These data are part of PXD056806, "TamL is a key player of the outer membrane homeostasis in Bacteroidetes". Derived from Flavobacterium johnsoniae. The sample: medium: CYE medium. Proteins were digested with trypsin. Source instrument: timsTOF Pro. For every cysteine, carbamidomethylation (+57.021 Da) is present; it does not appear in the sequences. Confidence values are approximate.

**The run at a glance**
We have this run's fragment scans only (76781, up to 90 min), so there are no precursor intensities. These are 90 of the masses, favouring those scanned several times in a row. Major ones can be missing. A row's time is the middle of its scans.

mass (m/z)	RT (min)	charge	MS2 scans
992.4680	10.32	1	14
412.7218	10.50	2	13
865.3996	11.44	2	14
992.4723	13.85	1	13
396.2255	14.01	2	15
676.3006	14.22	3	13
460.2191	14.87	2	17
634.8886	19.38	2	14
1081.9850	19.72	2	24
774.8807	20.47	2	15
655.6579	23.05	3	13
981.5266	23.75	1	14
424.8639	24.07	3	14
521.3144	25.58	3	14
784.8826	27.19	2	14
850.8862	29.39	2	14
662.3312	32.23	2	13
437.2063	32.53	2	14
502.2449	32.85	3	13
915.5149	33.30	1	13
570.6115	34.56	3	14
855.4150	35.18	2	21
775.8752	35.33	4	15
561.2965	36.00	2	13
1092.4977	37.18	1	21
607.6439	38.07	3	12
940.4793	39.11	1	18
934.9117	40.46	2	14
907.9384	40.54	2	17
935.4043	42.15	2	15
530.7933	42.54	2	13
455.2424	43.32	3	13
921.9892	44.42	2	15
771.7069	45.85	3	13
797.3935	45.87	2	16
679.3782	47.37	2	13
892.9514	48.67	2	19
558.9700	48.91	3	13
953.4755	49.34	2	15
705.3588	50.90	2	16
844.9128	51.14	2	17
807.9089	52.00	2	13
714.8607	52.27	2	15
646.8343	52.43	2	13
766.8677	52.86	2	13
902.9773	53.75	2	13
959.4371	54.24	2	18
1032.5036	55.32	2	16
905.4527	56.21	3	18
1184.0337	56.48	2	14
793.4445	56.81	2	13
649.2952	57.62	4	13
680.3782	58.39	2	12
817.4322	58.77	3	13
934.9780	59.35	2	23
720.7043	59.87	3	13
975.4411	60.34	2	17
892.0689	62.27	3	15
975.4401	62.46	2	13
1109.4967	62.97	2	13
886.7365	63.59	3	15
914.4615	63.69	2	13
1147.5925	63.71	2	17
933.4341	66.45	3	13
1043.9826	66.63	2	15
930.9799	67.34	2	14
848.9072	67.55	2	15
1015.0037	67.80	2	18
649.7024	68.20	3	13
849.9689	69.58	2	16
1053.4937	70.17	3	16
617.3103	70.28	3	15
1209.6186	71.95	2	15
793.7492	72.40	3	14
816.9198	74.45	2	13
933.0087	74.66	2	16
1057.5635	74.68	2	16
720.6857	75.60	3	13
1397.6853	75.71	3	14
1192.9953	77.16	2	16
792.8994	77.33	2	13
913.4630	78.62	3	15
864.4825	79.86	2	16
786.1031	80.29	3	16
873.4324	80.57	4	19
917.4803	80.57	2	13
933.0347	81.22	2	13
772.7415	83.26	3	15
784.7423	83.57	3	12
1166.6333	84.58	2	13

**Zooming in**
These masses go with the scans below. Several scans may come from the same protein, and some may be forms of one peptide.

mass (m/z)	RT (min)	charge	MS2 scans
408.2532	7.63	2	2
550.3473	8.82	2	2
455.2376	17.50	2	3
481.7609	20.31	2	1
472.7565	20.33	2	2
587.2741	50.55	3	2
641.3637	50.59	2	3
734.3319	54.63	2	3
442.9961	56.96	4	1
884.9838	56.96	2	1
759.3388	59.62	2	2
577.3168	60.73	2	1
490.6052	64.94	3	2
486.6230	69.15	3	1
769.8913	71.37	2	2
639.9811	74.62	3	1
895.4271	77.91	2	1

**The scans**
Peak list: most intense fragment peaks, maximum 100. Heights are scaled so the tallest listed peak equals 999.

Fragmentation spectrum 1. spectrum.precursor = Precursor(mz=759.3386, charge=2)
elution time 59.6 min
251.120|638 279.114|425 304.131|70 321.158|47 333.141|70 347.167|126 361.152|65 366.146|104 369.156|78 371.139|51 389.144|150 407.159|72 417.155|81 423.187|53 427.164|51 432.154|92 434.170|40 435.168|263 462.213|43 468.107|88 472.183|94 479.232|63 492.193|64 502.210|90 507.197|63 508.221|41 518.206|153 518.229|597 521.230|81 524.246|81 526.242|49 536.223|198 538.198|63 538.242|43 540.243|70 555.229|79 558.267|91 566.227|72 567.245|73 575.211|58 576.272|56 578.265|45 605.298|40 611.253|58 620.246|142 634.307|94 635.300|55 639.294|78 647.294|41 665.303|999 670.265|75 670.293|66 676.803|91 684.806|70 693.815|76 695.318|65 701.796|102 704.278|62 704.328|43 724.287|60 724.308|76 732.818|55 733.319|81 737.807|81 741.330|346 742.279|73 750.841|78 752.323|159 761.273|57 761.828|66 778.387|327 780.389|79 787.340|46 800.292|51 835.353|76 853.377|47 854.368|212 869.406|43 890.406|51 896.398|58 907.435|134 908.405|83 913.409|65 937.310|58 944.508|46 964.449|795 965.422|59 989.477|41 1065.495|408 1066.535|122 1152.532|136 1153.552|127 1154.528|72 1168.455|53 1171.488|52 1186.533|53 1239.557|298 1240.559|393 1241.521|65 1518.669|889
Putative peptide: MFSSTGELFGNGDR
Probability: 0.99
From: Kdo domain containing protein (SAMN05444388_105263, A0A1M5P7I4)
Fragment assignments:
251.120: a(2)
279.114: b(2)
333.141: internal SSTG
347.167: y(3)
366.146: b(3)
423.187: internal FSST
435.168: b(4)-H2O
518.229: y(5)
524.246: y(10)-H2O²⁺
536.223: b(5)-H2O
611.253: b(6)
647.294: y(6)-H2O
665.303: y(6)
684.806: y(13)-H2O²⁺
693.815: y(13)²⁺
778.387: y(7)
835.353: b(8)-H2O
853.377: b(8)
890.406: y(8)-NH3
907.435: y(8)
964.449: y(9)
1065.495: y(10)
1152.532: y(11)
1171.488: b(11)
1239.557: y(12)
1240.559: y(12)+i

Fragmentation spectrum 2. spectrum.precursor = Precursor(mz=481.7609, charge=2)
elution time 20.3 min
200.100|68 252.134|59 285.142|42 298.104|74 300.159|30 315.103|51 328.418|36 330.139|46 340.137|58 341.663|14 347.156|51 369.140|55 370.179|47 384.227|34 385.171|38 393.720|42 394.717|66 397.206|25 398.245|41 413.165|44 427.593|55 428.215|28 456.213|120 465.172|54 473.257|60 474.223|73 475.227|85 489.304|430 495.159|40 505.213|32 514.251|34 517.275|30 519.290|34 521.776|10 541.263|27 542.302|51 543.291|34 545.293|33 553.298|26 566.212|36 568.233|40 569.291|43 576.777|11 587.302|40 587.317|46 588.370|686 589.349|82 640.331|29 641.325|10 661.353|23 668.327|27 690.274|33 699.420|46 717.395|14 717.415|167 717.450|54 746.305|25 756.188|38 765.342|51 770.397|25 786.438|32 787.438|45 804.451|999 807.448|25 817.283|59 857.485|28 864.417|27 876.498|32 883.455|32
Putative peptide: SASEVSALAK
Probability: 0.90
From: Putative membrane protein (SAMN05444388_104212, A0A1M5ML25)
Fragment assignments:
393.720: y(8)-H2O²⁺
456.213: b(5)-H2O
473.257: precursor-NH3²⁺
474.223: b(5)
489.304: y(5)
588.370: y(6)
717.415: y(7)
786.438: y(8)-H2O
804.451: y(8)
857.485: y(9)-H2O

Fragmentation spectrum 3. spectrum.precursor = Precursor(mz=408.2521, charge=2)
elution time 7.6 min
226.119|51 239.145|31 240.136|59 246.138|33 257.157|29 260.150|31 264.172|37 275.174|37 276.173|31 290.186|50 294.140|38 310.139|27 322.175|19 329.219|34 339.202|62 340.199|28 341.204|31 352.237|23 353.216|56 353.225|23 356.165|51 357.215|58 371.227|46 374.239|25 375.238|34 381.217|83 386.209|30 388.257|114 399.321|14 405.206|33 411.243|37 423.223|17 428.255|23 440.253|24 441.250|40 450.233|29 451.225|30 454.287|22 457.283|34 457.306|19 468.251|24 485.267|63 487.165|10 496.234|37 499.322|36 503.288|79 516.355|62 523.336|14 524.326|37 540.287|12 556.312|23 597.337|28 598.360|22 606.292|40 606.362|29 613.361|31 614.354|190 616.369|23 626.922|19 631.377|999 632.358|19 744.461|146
Putative peptide: AIDKLQK
Probability: 0.80
From: Putative membrane protein (SAMN05444388_104212, A0A1M5ML25), if the peptide is right
Fragment assignments:
275.174: y(2)
357.215: internal IDK
371.227: y(3)-NH3
388.257: y(3)
428.255: b(4)
499.322: y(4)-NH3
516.355: y(4)
523.336: b(5)-H2O
613.361: y(5)-H2O
614.354: y(5)-NH3
631.377: y(5)
744.461: y(6)

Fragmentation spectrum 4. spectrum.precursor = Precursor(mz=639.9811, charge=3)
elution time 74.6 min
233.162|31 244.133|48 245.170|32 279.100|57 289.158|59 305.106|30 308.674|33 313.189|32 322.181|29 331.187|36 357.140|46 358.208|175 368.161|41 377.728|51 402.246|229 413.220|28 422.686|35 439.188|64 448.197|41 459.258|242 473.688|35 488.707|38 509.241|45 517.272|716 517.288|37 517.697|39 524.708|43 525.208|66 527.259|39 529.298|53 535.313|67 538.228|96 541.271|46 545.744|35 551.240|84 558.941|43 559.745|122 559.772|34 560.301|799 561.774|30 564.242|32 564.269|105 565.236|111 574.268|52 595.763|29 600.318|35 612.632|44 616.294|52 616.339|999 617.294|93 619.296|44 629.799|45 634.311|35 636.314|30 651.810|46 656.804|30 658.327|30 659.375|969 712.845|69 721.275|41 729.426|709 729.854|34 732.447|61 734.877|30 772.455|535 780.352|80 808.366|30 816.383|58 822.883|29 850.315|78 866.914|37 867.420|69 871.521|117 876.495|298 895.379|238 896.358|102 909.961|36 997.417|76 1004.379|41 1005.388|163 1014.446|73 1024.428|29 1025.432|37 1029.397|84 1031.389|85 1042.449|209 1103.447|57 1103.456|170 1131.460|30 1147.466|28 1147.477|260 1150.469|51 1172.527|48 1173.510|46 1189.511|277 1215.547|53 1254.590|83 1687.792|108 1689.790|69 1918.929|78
Putative peptide: KNSEGTYDFFLVDLNR
Probability: 0.99
From: Kdo domain containing protein (SAMN05444388_105263, A0A1M5P7I4)
Fragment assignments:
289.158: y(2)
308.674: y(5)²⁺
402.246: y(3)
439.188: b(8)-H2O²⁺
448.197: b(8)²⁺
517.272: y(4)
616.339: y(5)
617.294: b(6)
634.311: precursor-NH3³⁺
651.810: b(11)²⁺
729.426: y(6)
780.352: b(7)
876.495: y(7)
895.379: b(8)
1014.446: a(9)
1024.428: b(9)-H2O
1025.432: b(9)-NH3
1042.449: b(9)
1189.511: b(10)

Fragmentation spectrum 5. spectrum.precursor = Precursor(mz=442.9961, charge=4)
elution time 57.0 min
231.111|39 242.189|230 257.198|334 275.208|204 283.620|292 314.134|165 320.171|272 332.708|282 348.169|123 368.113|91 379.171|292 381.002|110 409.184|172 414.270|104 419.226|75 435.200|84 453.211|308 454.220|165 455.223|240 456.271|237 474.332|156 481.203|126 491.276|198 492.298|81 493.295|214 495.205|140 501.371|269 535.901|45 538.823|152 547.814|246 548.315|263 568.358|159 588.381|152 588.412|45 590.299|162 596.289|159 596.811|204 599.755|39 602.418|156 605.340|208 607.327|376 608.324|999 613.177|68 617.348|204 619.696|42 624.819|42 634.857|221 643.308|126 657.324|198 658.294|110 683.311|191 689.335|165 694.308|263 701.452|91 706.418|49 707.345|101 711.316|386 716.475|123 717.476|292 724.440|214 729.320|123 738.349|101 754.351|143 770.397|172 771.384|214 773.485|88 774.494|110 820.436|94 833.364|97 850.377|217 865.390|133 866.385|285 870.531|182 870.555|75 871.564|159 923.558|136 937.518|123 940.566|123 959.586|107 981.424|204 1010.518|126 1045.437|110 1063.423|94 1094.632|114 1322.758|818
Putative peptide: GIEFLDHSPGNTLIKK
Probability: 0.99
From: Kdo domain containing protein (SAMN05444388_105263, A0A1M5P7I4)
Fragment assignments:
257.198: y(2)-H2O
275.208: y(2)
501.371: y(4)
538.823: y(10)-H2O²⁺
547.814: y(10)²⁺
548.315: y(10)²⁺+i
596.811: y(11)-NH3²⁺
602.418: y(5)
605.340: y(11)²⁺
657.324: b(6)-H2O
716.475: y(6)
773.485: y(7)
870.531: y(8)
1094.632: y(10)
1322.758: y(12)

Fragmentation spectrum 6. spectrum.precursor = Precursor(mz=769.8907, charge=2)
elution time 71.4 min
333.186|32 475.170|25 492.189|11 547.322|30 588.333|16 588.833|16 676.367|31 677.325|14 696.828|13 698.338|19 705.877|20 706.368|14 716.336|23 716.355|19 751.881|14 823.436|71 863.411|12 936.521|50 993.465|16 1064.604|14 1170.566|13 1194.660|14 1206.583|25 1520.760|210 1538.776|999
Putative peptide: ESEEKIFETLWK
Probability: 0.99
From: Kdo domain containing protein (SAMN05444388_105263, A0A1M5P7I4)
Fragment assignments:
333.186: y(2)
475.170: b(4)
547.322: y(4)
588.333: y(9)-H2O²⁺
588.833: y(9)-H2O²⁺+i
676.367: y(5)
696.828: b(11)²⁺
698.338: b(6)-H2O
716.355: b(6)
823.436: y(6)
863.411: b(7)
936.521: y(7)
1064.604: y(8)
1206.583: b(10)
1538.776: precursor

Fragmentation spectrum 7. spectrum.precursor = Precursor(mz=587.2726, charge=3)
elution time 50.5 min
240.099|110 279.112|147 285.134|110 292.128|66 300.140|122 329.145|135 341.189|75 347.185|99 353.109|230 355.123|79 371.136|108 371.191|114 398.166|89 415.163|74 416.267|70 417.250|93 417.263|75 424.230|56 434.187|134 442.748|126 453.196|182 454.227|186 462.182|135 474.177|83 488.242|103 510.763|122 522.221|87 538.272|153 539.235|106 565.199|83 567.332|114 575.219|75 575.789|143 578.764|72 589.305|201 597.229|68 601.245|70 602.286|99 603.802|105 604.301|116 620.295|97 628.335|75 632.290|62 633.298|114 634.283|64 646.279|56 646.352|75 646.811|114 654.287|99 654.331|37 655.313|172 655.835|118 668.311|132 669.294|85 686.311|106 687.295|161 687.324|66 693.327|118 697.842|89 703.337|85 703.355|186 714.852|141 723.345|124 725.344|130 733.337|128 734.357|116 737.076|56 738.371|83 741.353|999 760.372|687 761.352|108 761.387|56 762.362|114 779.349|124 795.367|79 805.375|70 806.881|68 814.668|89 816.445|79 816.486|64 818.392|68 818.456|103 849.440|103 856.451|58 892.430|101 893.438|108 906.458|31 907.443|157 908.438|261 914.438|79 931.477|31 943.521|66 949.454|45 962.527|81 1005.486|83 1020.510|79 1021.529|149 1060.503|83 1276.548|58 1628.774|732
Compared with scan 1, this peptide measures about 242.13 Da heavier. The peaks in common include that scan's b(2). Moved by the same mass: that scan's y(3) to 589.305 (y(5) here), y(5) to 760.372 (y(7) here), y(6) to 907.443 (y(8) here), y(7) to 1020.510 (y(9) here).
Putative peptide: MFSSTGELFGNGDRNK
Probability: 0.99
From: Kdo domain containing protein (SAMN05444388_105263, A0A1M5P7I4)
Fragment assignments:
279.112: b(2)
417.263: y(3)
454.227: y(8)²⁺
510.763: y(9)²⁺
589.305: y(5)
603.802: y(11)²⁺
604.301: y(11)²⁺+i
654.331: y(12)²⁺
686.311: y(6)-NH3
697.842: y(13)²⁺
703.355: y(6)
741.353: y(14)²⁺
760.372: y(7)
907.443: y(8)
1020.510: y(9)
1628.774: y(15)

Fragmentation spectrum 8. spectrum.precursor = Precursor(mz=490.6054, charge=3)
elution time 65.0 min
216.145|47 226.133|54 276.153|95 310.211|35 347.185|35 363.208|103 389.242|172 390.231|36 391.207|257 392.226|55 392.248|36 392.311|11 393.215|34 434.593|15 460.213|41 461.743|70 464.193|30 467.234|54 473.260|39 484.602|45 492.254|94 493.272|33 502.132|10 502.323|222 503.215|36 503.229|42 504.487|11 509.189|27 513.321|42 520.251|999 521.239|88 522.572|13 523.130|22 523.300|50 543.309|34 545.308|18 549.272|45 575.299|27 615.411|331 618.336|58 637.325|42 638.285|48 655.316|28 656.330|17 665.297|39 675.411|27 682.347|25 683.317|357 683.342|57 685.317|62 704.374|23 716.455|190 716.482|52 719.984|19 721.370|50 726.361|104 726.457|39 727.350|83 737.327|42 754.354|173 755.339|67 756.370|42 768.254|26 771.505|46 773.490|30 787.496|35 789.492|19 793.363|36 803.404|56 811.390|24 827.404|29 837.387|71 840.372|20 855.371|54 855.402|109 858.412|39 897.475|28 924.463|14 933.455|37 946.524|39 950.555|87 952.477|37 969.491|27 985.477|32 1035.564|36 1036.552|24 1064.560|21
Putative peptide: RSFEYATILLEK
Probability: 0.99
From: Kdo domain containing protein (SAMN05444388_105263, A0A1M5P7I4)
Fragment assignments:
216.145: a(2)
226.133: b(2)-H2O
276.153: y(2)
363.208: a(3)
389.242: y(3)
391.207: b(3)
484.602: precursor-H2O³⁺
492.254: a(4)
502.323: y(4)
503.229: b(4)-NH3
520.251: b(4)
615.411: y(5)
655.316: a(5)
665.297: b(5)-H2O
683.317: b(5)
716.455: y(6)
726.361: a(6)
737.327: b(6)-NH3
754.354: b(6)
787.496: y(7)
827.404: a(7)
837.387: b(7)-H2O
855.402: b(7)
950.555: y(8)
1064.560: b(9)-NH3

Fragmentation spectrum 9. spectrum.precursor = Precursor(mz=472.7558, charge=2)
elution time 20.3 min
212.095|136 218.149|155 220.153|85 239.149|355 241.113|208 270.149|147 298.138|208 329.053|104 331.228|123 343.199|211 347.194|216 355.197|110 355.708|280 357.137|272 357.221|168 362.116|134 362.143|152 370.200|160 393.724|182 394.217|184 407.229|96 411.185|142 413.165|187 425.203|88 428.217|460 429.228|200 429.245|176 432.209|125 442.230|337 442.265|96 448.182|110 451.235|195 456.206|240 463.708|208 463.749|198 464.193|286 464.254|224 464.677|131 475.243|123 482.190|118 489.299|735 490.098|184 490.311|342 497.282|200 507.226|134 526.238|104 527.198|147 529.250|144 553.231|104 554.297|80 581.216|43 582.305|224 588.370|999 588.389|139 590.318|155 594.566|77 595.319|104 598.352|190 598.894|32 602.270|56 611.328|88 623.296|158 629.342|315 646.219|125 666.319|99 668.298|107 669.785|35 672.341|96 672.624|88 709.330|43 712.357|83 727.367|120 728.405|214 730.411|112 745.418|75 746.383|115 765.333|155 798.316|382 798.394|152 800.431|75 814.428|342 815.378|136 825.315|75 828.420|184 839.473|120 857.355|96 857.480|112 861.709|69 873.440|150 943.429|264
Putative peptide: SAS[Dehydrated]EVSALAK
Probability: 0.45
Also possible: SASE[Dehydrated]VSALAK (confidence 0.25); S[Dehydrated]ASEVSALAK (confidence 0.20)
Positional isomers that this scan does not fully resolve.
From: Putative membrane protein (SAMN05444388_104212, A0A1M5ML25)
Fragment assignments for the first candidate:
218.149: y(2)
298.138: internal S[Dehydrated]EV
331.228: y(3)
343.199: internal SALA
357.137: b(4)
393.724: y(8)²⁺
429.245: y(9)²⁺
456.206: b(5)
463.749: precursor-H2O²⁺
464.254: precursor-H2O²⁺+i
489.299: y(5)
588.370: y(6)
727.367: b(8)
798.394: b(9)
839.473: y(9)-H2O
857.480: y(9)

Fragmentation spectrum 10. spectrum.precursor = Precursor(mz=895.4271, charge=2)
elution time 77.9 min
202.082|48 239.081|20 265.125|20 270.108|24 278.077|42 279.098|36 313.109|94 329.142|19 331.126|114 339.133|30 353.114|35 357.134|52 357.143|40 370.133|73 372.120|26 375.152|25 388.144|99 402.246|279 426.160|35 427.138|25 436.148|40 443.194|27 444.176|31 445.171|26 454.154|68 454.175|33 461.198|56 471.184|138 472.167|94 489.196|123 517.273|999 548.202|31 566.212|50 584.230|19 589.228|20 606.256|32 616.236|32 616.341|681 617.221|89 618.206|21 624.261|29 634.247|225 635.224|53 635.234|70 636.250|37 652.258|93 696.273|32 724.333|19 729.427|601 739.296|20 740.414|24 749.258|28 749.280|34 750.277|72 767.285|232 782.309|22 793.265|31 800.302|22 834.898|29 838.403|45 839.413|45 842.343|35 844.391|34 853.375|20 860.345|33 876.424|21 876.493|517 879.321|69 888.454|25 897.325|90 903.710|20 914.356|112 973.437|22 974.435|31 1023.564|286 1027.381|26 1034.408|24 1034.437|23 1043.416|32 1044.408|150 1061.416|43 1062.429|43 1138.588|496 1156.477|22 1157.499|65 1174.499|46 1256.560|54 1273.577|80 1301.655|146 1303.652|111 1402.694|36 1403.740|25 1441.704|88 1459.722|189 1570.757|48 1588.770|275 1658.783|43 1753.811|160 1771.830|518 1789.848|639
Against scan 4, the neutral mass is about 128.08 Da lighter. The peaks in common include scan 4's y(3), y(4), y(5), y(6) and y(7). Shifted by that mass: scan 4's b(7) to 652.258 (b(6) here), b(8) to 767.285 (b(7) here), b(9) to 914.356 (b(8) here), b(10) to 1061.416 (b(9) here).
Putative peptide: NSEGTYDFFLVDLNR
Probability: 0.99
From: Kdo domain containing protein (SAMN05444388_105263, A0A1M5P7I4)
Fragment assignments:
202.082: b(2)
279.098: internal YD
331.126: b(3)
370.133: b(4)-H2O
375.152: internal SEGT
388.144: b(4)
402.246: y(3)
461.198: a(5)
471.184: b(5)-H2O
472.167: b(5)-NH3
489.196: b(5)
517.273: y(4)
616.341: y(5)
624.261: a(6)
634.247: b(6)-H2O
635.234: b(6)-NH3
652.258: b(6)
729.427: y(6)
749.280: b(7)-H2O
767.285: b(7)
838.403: y(14)²⁺
876.493: y(7)
897.325: b(8)-NH3
914.356: b(8)
1023.564: y(8)
1043.416: b(9)-H2O
1061.416: b(9)
1062.429: b(9)+i
1138.588: y(9)
1174.499: b(10)
1256.560: b(11)-NH3
1273.577: b(11)
1301.655: y(10)
1402.694: y(11)
1441.704: y(12)-H2O
1459.722: y(12)
1570.757: y(13)-H2O
1588.770: y(13)
1658.783: y(14)-NH3
1789.848: precursor

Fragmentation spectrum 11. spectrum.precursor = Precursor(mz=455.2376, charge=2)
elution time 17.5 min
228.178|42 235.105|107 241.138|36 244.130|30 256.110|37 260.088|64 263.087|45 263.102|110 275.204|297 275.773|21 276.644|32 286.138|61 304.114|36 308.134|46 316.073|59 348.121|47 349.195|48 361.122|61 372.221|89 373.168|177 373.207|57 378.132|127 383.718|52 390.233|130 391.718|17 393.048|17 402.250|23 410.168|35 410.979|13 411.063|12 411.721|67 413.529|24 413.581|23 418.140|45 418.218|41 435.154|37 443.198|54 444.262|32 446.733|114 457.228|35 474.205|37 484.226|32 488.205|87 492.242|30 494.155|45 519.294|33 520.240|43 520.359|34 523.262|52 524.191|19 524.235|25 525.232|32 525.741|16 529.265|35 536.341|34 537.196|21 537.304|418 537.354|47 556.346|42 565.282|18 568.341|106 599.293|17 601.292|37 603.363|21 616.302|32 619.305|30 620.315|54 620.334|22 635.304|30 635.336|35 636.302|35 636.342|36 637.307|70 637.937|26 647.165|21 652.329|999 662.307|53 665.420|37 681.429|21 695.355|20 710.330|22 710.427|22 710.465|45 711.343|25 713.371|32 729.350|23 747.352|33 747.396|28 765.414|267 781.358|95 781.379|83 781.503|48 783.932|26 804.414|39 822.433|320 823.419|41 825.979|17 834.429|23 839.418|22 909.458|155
Putative peptide: SGLDFDKK
Probability: 0.99
From: Putative membrane protein (SAMN05444388_104212, A0A1M5ML25)
Fragment assignments:
235.105: internal DF-CO
244.130: internal DK
263.102: internal DF
275.204: y(2)
286.138: internal GLD
372.221: y(3)-H2O
373.168: b(4)
373.207: y(3)-NH3
378.132: internal DFD
390.233: y(3)
411.721: y(7)²⁺
492.242: a(5)
519.294: y(4)-H2O
520.240: b(5)
537.304: y(4)
635.304: y(5)-NH3
652.329: y(5)
747.396: y(6)-H2O
765.414: y(6)
804.414: y(7)-H2O
822.433: y(7)

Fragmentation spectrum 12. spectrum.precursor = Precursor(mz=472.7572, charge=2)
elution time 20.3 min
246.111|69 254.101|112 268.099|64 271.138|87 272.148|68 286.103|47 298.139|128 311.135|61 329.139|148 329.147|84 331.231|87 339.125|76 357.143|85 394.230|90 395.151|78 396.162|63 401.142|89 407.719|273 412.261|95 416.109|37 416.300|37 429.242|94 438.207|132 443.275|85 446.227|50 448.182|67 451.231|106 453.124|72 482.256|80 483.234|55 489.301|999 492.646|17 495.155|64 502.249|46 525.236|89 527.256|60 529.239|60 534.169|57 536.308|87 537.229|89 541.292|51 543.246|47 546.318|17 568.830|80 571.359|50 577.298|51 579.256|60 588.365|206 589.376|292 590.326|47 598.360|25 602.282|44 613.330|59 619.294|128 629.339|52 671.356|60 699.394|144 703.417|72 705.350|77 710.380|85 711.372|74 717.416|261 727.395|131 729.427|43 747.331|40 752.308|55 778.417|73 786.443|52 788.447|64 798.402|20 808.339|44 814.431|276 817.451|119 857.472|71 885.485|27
Relative to scan 2, this peptide measures about 18.01 Da lighter. The peaks in common include scan 2's y(5), y(6) and y(7). Moved by the same mass: that scan's y(8) to 786.443.
Putative peptide: SAS[Dehydrated]EVSALAK
Probability: 0.65
Also possible: SASE[Dehydrated]VSALAK (confidence 0.20)
Positional isomers that this scan does not fully resolve.
From: Putative membrane protein (SAMN05444388_104212, A0A1M5ML25)
Fragment assignments for the first candidate:
298.139: internal S[Dehydrated]EV
329.147: a(4)
331.231: y(3)
339.125: b(4)-H2O
357.143: b(4)
429.242: y(9)²⁺
438.207: b(5)-H2O
489.301: y(5)
525.236: b(6)-H2O
543.246: b(6)
588.365: y(6)
699.394: y(7)-H2O
717.416: y(7)
786.443: y(8)
798.402: b(9)
857.472: y(9)

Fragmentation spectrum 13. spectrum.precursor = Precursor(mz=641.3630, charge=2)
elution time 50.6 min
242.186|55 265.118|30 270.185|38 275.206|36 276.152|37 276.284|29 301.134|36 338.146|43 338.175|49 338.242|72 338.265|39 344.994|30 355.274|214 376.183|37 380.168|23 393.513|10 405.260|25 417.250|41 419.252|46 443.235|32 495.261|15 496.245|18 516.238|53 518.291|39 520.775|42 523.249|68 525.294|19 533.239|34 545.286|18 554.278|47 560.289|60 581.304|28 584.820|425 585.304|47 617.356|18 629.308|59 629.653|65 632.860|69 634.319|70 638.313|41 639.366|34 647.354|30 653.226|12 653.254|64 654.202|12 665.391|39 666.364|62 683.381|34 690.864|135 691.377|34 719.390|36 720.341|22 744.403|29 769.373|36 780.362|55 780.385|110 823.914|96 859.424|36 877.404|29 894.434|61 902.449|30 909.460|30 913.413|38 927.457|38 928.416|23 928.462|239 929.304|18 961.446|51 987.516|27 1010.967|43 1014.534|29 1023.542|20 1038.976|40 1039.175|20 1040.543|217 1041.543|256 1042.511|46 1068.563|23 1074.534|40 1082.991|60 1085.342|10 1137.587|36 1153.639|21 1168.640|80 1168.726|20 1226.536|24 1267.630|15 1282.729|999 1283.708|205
Putative peptide: IKLFDFNEKK
Probability: 0.99
From: Kdo domain containing protein (SAMN05444388_105263, A0A1M5P7I4)
Fragment assignments:
242.186: b(2)
275.206: y(2)
338.242: b(3)-NH3
355.274: b(3)
495.261: b(8)-H2O²⁺
518.291: y(4)
520.775: y(8)²⁺
584.820: y(9)²⁺
617.356: b(5)
632.860: precursor-NH3²⁺
647.354: y(5)-H2O
780.385: y(6)
909.460: y(7)-H2O
927.457: y(7)
1040.543: y(8)
1041.543: y(8)+i
1168.640: y(9)

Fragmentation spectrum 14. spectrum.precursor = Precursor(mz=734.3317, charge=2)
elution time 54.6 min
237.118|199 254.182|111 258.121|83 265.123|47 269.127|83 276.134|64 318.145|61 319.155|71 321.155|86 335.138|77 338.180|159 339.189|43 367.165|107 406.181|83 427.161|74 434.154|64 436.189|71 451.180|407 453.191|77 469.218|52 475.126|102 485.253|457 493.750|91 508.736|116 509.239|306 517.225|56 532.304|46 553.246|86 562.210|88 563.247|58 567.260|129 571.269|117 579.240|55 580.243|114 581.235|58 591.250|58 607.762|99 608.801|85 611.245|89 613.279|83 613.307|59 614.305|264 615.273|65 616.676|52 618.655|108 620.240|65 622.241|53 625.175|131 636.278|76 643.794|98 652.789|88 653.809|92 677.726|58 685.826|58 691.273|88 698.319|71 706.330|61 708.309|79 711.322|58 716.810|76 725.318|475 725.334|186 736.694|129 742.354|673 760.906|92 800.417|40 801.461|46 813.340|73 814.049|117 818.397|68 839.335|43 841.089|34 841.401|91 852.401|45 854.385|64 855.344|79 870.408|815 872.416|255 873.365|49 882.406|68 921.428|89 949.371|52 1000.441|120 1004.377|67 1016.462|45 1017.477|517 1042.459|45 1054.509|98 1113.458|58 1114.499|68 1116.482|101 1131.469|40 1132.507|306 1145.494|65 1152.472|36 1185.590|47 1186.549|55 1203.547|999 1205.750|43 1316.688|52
Putative peptide: YTADFQEQFYR
Probability: 0.99
From: Kdo domain containing protein (SAMN05444388_105263, A0A1M5P7I4)
Fragment assignments:
265.123: b(2)
276.134: internal FQ
318.145: b(3)-H2O
321.155: y(2)-NH3
338.180: y(2)
451.180: b(4)
485.253: y(3)
509.239: y(7)²⁺
580.243: b(5)-H2O
613.307: y(4)
643.794: y(10)-H2O²⁺
652.789: y(10)²⁺
708.309: b(6)-H2O
725.318: precursor-H2O²⁺
742.354: y(5)
852.401: y(6)-H2O
855.344: b(7)
870.408: y(6)
1000.441: y(7)-NH3
1017.477: y(7)
1113.458: b(9)-NH3
1114.499: y(8)-H2O
1132.507: y(8)
1203.547: y(9)

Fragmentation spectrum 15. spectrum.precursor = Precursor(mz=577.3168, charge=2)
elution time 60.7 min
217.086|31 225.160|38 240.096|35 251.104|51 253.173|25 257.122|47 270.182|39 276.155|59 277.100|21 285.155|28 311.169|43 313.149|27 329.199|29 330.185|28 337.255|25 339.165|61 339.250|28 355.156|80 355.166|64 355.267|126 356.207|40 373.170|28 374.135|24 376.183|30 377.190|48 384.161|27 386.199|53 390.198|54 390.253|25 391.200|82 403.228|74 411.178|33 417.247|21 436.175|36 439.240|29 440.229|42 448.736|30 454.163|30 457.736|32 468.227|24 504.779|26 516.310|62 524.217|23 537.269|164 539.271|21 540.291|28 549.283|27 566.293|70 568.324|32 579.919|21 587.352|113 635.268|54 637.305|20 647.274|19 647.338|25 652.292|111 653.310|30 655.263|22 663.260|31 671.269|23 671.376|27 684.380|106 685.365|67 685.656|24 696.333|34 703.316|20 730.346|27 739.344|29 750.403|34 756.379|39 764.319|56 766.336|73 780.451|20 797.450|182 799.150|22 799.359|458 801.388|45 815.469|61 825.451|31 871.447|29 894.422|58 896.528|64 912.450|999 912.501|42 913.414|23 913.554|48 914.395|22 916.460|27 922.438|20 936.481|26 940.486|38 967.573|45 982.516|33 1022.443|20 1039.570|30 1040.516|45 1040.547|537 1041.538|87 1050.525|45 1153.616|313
Against scan 13, this peptide measures about 128.09 Da lighter. Recurring here: that scan's b(3). Shifted by that mass: scan 13's y(4) to 390.198 (y(3) here), y(6) to 652.292 (y(5) here), y(7) to 799.359 (y(6) here), y(8) to 912.450 (y(7) here), y(9) to 1040.547 (y(8) here).
Putative peptide: IKLFDFNEK
Probability: 0.99
From: Kdo domain containing protein (SAMN05444388_105263, A0A1M5P7I4)
Fragment assignments:
225.160: b(2)-NH3
276.155: y(2)
337.255: b(3)-H2O
355.267: b(3)
373.170: y(3)-NH3
376.183: internal LFD
390.198: y(3)
524.217: internal FDFN
537.269: y(4)
635.268: y(5)-NH3
652.292: y(5)
799.359: y(6)
894.422: y(7)-H2O
912.450: y(7)
1040.547: y(8)
1153.616: precursor

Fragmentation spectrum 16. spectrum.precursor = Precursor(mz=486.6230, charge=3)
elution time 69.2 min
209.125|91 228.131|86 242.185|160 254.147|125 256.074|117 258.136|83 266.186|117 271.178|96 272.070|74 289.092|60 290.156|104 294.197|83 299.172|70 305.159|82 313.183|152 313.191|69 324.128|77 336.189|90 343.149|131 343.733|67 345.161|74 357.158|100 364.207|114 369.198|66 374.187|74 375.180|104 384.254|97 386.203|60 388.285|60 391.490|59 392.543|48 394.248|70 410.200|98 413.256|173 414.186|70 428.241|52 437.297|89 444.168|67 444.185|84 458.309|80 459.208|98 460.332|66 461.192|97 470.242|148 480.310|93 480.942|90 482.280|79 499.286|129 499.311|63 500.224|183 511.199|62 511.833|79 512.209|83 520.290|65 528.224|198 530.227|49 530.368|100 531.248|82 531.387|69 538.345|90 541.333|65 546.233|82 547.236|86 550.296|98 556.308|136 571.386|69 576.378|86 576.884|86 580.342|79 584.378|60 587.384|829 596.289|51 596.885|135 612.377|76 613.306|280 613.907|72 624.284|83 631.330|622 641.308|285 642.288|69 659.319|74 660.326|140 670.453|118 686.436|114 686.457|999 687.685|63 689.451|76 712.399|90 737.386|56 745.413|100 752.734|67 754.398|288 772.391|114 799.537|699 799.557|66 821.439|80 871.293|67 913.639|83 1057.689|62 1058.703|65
Putative peptide: DLGTASRAVKQAIK
Probability: 0.50
From: Multidrug efflux pump subunit AcrB (SAMN05444388_11943, A0A1M5VRM7), if the peptide is right
Fragment assignments:
242.185: y(2)-H2O
294.197: y(5)²⁺
343.733: y(6)²⁺
480.942: precursor-NH3³⁺
587.384: y(5)
686.457: y(6)
754.398: b(8)-H2O
772.391: b(8)

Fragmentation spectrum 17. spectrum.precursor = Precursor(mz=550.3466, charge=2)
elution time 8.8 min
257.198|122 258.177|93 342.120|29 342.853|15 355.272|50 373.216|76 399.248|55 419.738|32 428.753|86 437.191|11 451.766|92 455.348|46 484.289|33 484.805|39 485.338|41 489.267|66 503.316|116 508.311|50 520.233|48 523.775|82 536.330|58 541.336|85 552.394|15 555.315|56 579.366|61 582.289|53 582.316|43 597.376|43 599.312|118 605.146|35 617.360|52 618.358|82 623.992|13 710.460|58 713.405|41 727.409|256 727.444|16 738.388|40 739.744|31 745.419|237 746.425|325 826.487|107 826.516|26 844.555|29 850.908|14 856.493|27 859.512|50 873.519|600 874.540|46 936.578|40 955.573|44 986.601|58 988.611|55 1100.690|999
Putative peptide: LLKQNLDKK
Probability: 0.99
From: Putative membrane protein (SAMN05444388_104212, A0A1M5ML25)
Fragment assignments:
257.198: y(2)-H2O
355.272: b(3)
373.216: y(6)²⁺
428.753: y(7)-NH3²⁺
484.289: internal LKQN
484.805: y(8)-H2O²⁺
503.316: y(4)
541.336: precursor-H2O²⁺
579.366: b(5)-H2O
597.376: b(5)
617.360: y(5)
710.460: b(6)
727.409: y(6)-H2O
745.419: y(6)
856.493: y(7)-NH3
873.519: y(7)
986.601: y(8)

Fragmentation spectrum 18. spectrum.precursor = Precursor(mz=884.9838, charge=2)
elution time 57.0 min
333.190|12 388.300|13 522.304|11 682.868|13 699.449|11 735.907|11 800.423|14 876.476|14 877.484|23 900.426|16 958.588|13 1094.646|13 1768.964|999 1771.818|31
Putative peptide: GIEFLDHSPGNTLIKK
Probability: 0.60
From: Kdo domain containing protein (SAMN05444388_105263, A0A1M5P7I4), if the peptide is right
Fragment assignments:
699.449: y(6)-NH3
876.476: precursor-NH3²⁺
1094.646: y(10)
1768.964: precursor

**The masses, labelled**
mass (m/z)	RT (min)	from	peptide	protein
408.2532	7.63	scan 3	AIDKLQK (uncertain)	Putative membrane protein (A0A1M5ML25), if the peptide is right
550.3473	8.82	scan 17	LLKQNLDKK	Putative membrane protein (A0A1M5ML25)
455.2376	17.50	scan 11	SGLDFDKK	Putative membrane protein (A0A1M5ML25)
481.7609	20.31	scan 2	SASEVSALAK	Putative membrane protein (A0A1M5ML25)
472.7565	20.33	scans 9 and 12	SAS[Dehydrated]EVSALAK (site uncertain)	Putative membrane protein (A0A1M5ML25)
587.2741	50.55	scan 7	MFSSTGELFGNGDRNK	Kdo domain containing protein (A0A1M5P7I4)
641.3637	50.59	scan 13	IKLFDFNEKK	Kdo domain containing protein (A0A1M5P7I4)
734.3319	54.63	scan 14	YTADFQEQFYR	Kdo domain containing protein (A0A1M5P7I4)
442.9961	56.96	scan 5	GIEFLDHSPGNTLIKK	Kdo domain containing protein (A0A1M5P7I4)
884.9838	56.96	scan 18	GIEFLDHSPGNTLIKK (uncertain)	Kdo domain containing protein (A0A1M5P7I4), if the peptide is right
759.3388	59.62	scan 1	MFSSTGELFGNGDR	Kdo domain containing protein (A0A1M5P7I4)
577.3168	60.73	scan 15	IKLFDFNEK	Kdo domain containing protein (A0A1M5P7I4)
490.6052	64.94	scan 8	RSFEYATILLEK	Kdo domain containing protein (A0A1M5P7I4)
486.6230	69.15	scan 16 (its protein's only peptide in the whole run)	DLGTASRAVKQAIK (uncertain)	Multidrug efflux pump subunit AcrB (A0A1M5VRM7), if the peptide is right (rests on one peptide)
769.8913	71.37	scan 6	ESEEKIFETLWK	Kdo domain containing protein (A0A1M5P7I4)
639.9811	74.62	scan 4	KNSEGTYDFFLVDLNR	Kdo domain containing protein (A0A1M5P7I4)
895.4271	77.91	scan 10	NSEGTYDFFLVDLNR	Kdo domain containing protein (A0A1M5P7I4)

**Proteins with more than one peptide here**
- Scans 1, 4, 5, 6, 7, 8, 10, 13, 14 and 15: 10 peptides of Kdo domain containing protein (SAMN05444388_105263, A0A1M5P7I4). These scans cover residues 22-47, 74-85, 150-180 and 220-242 of its 255 residues. Scan 18 may belong here too.
- Scans 2, 9, 11, 12 and 17: 3 peptides of Putative membrane protein (SAMN05444388_104212, A0A1M5ML25). These scans cover residues 98-107, 132-139 and 187-195 of its 195 residues. Scan 3 may belong here too.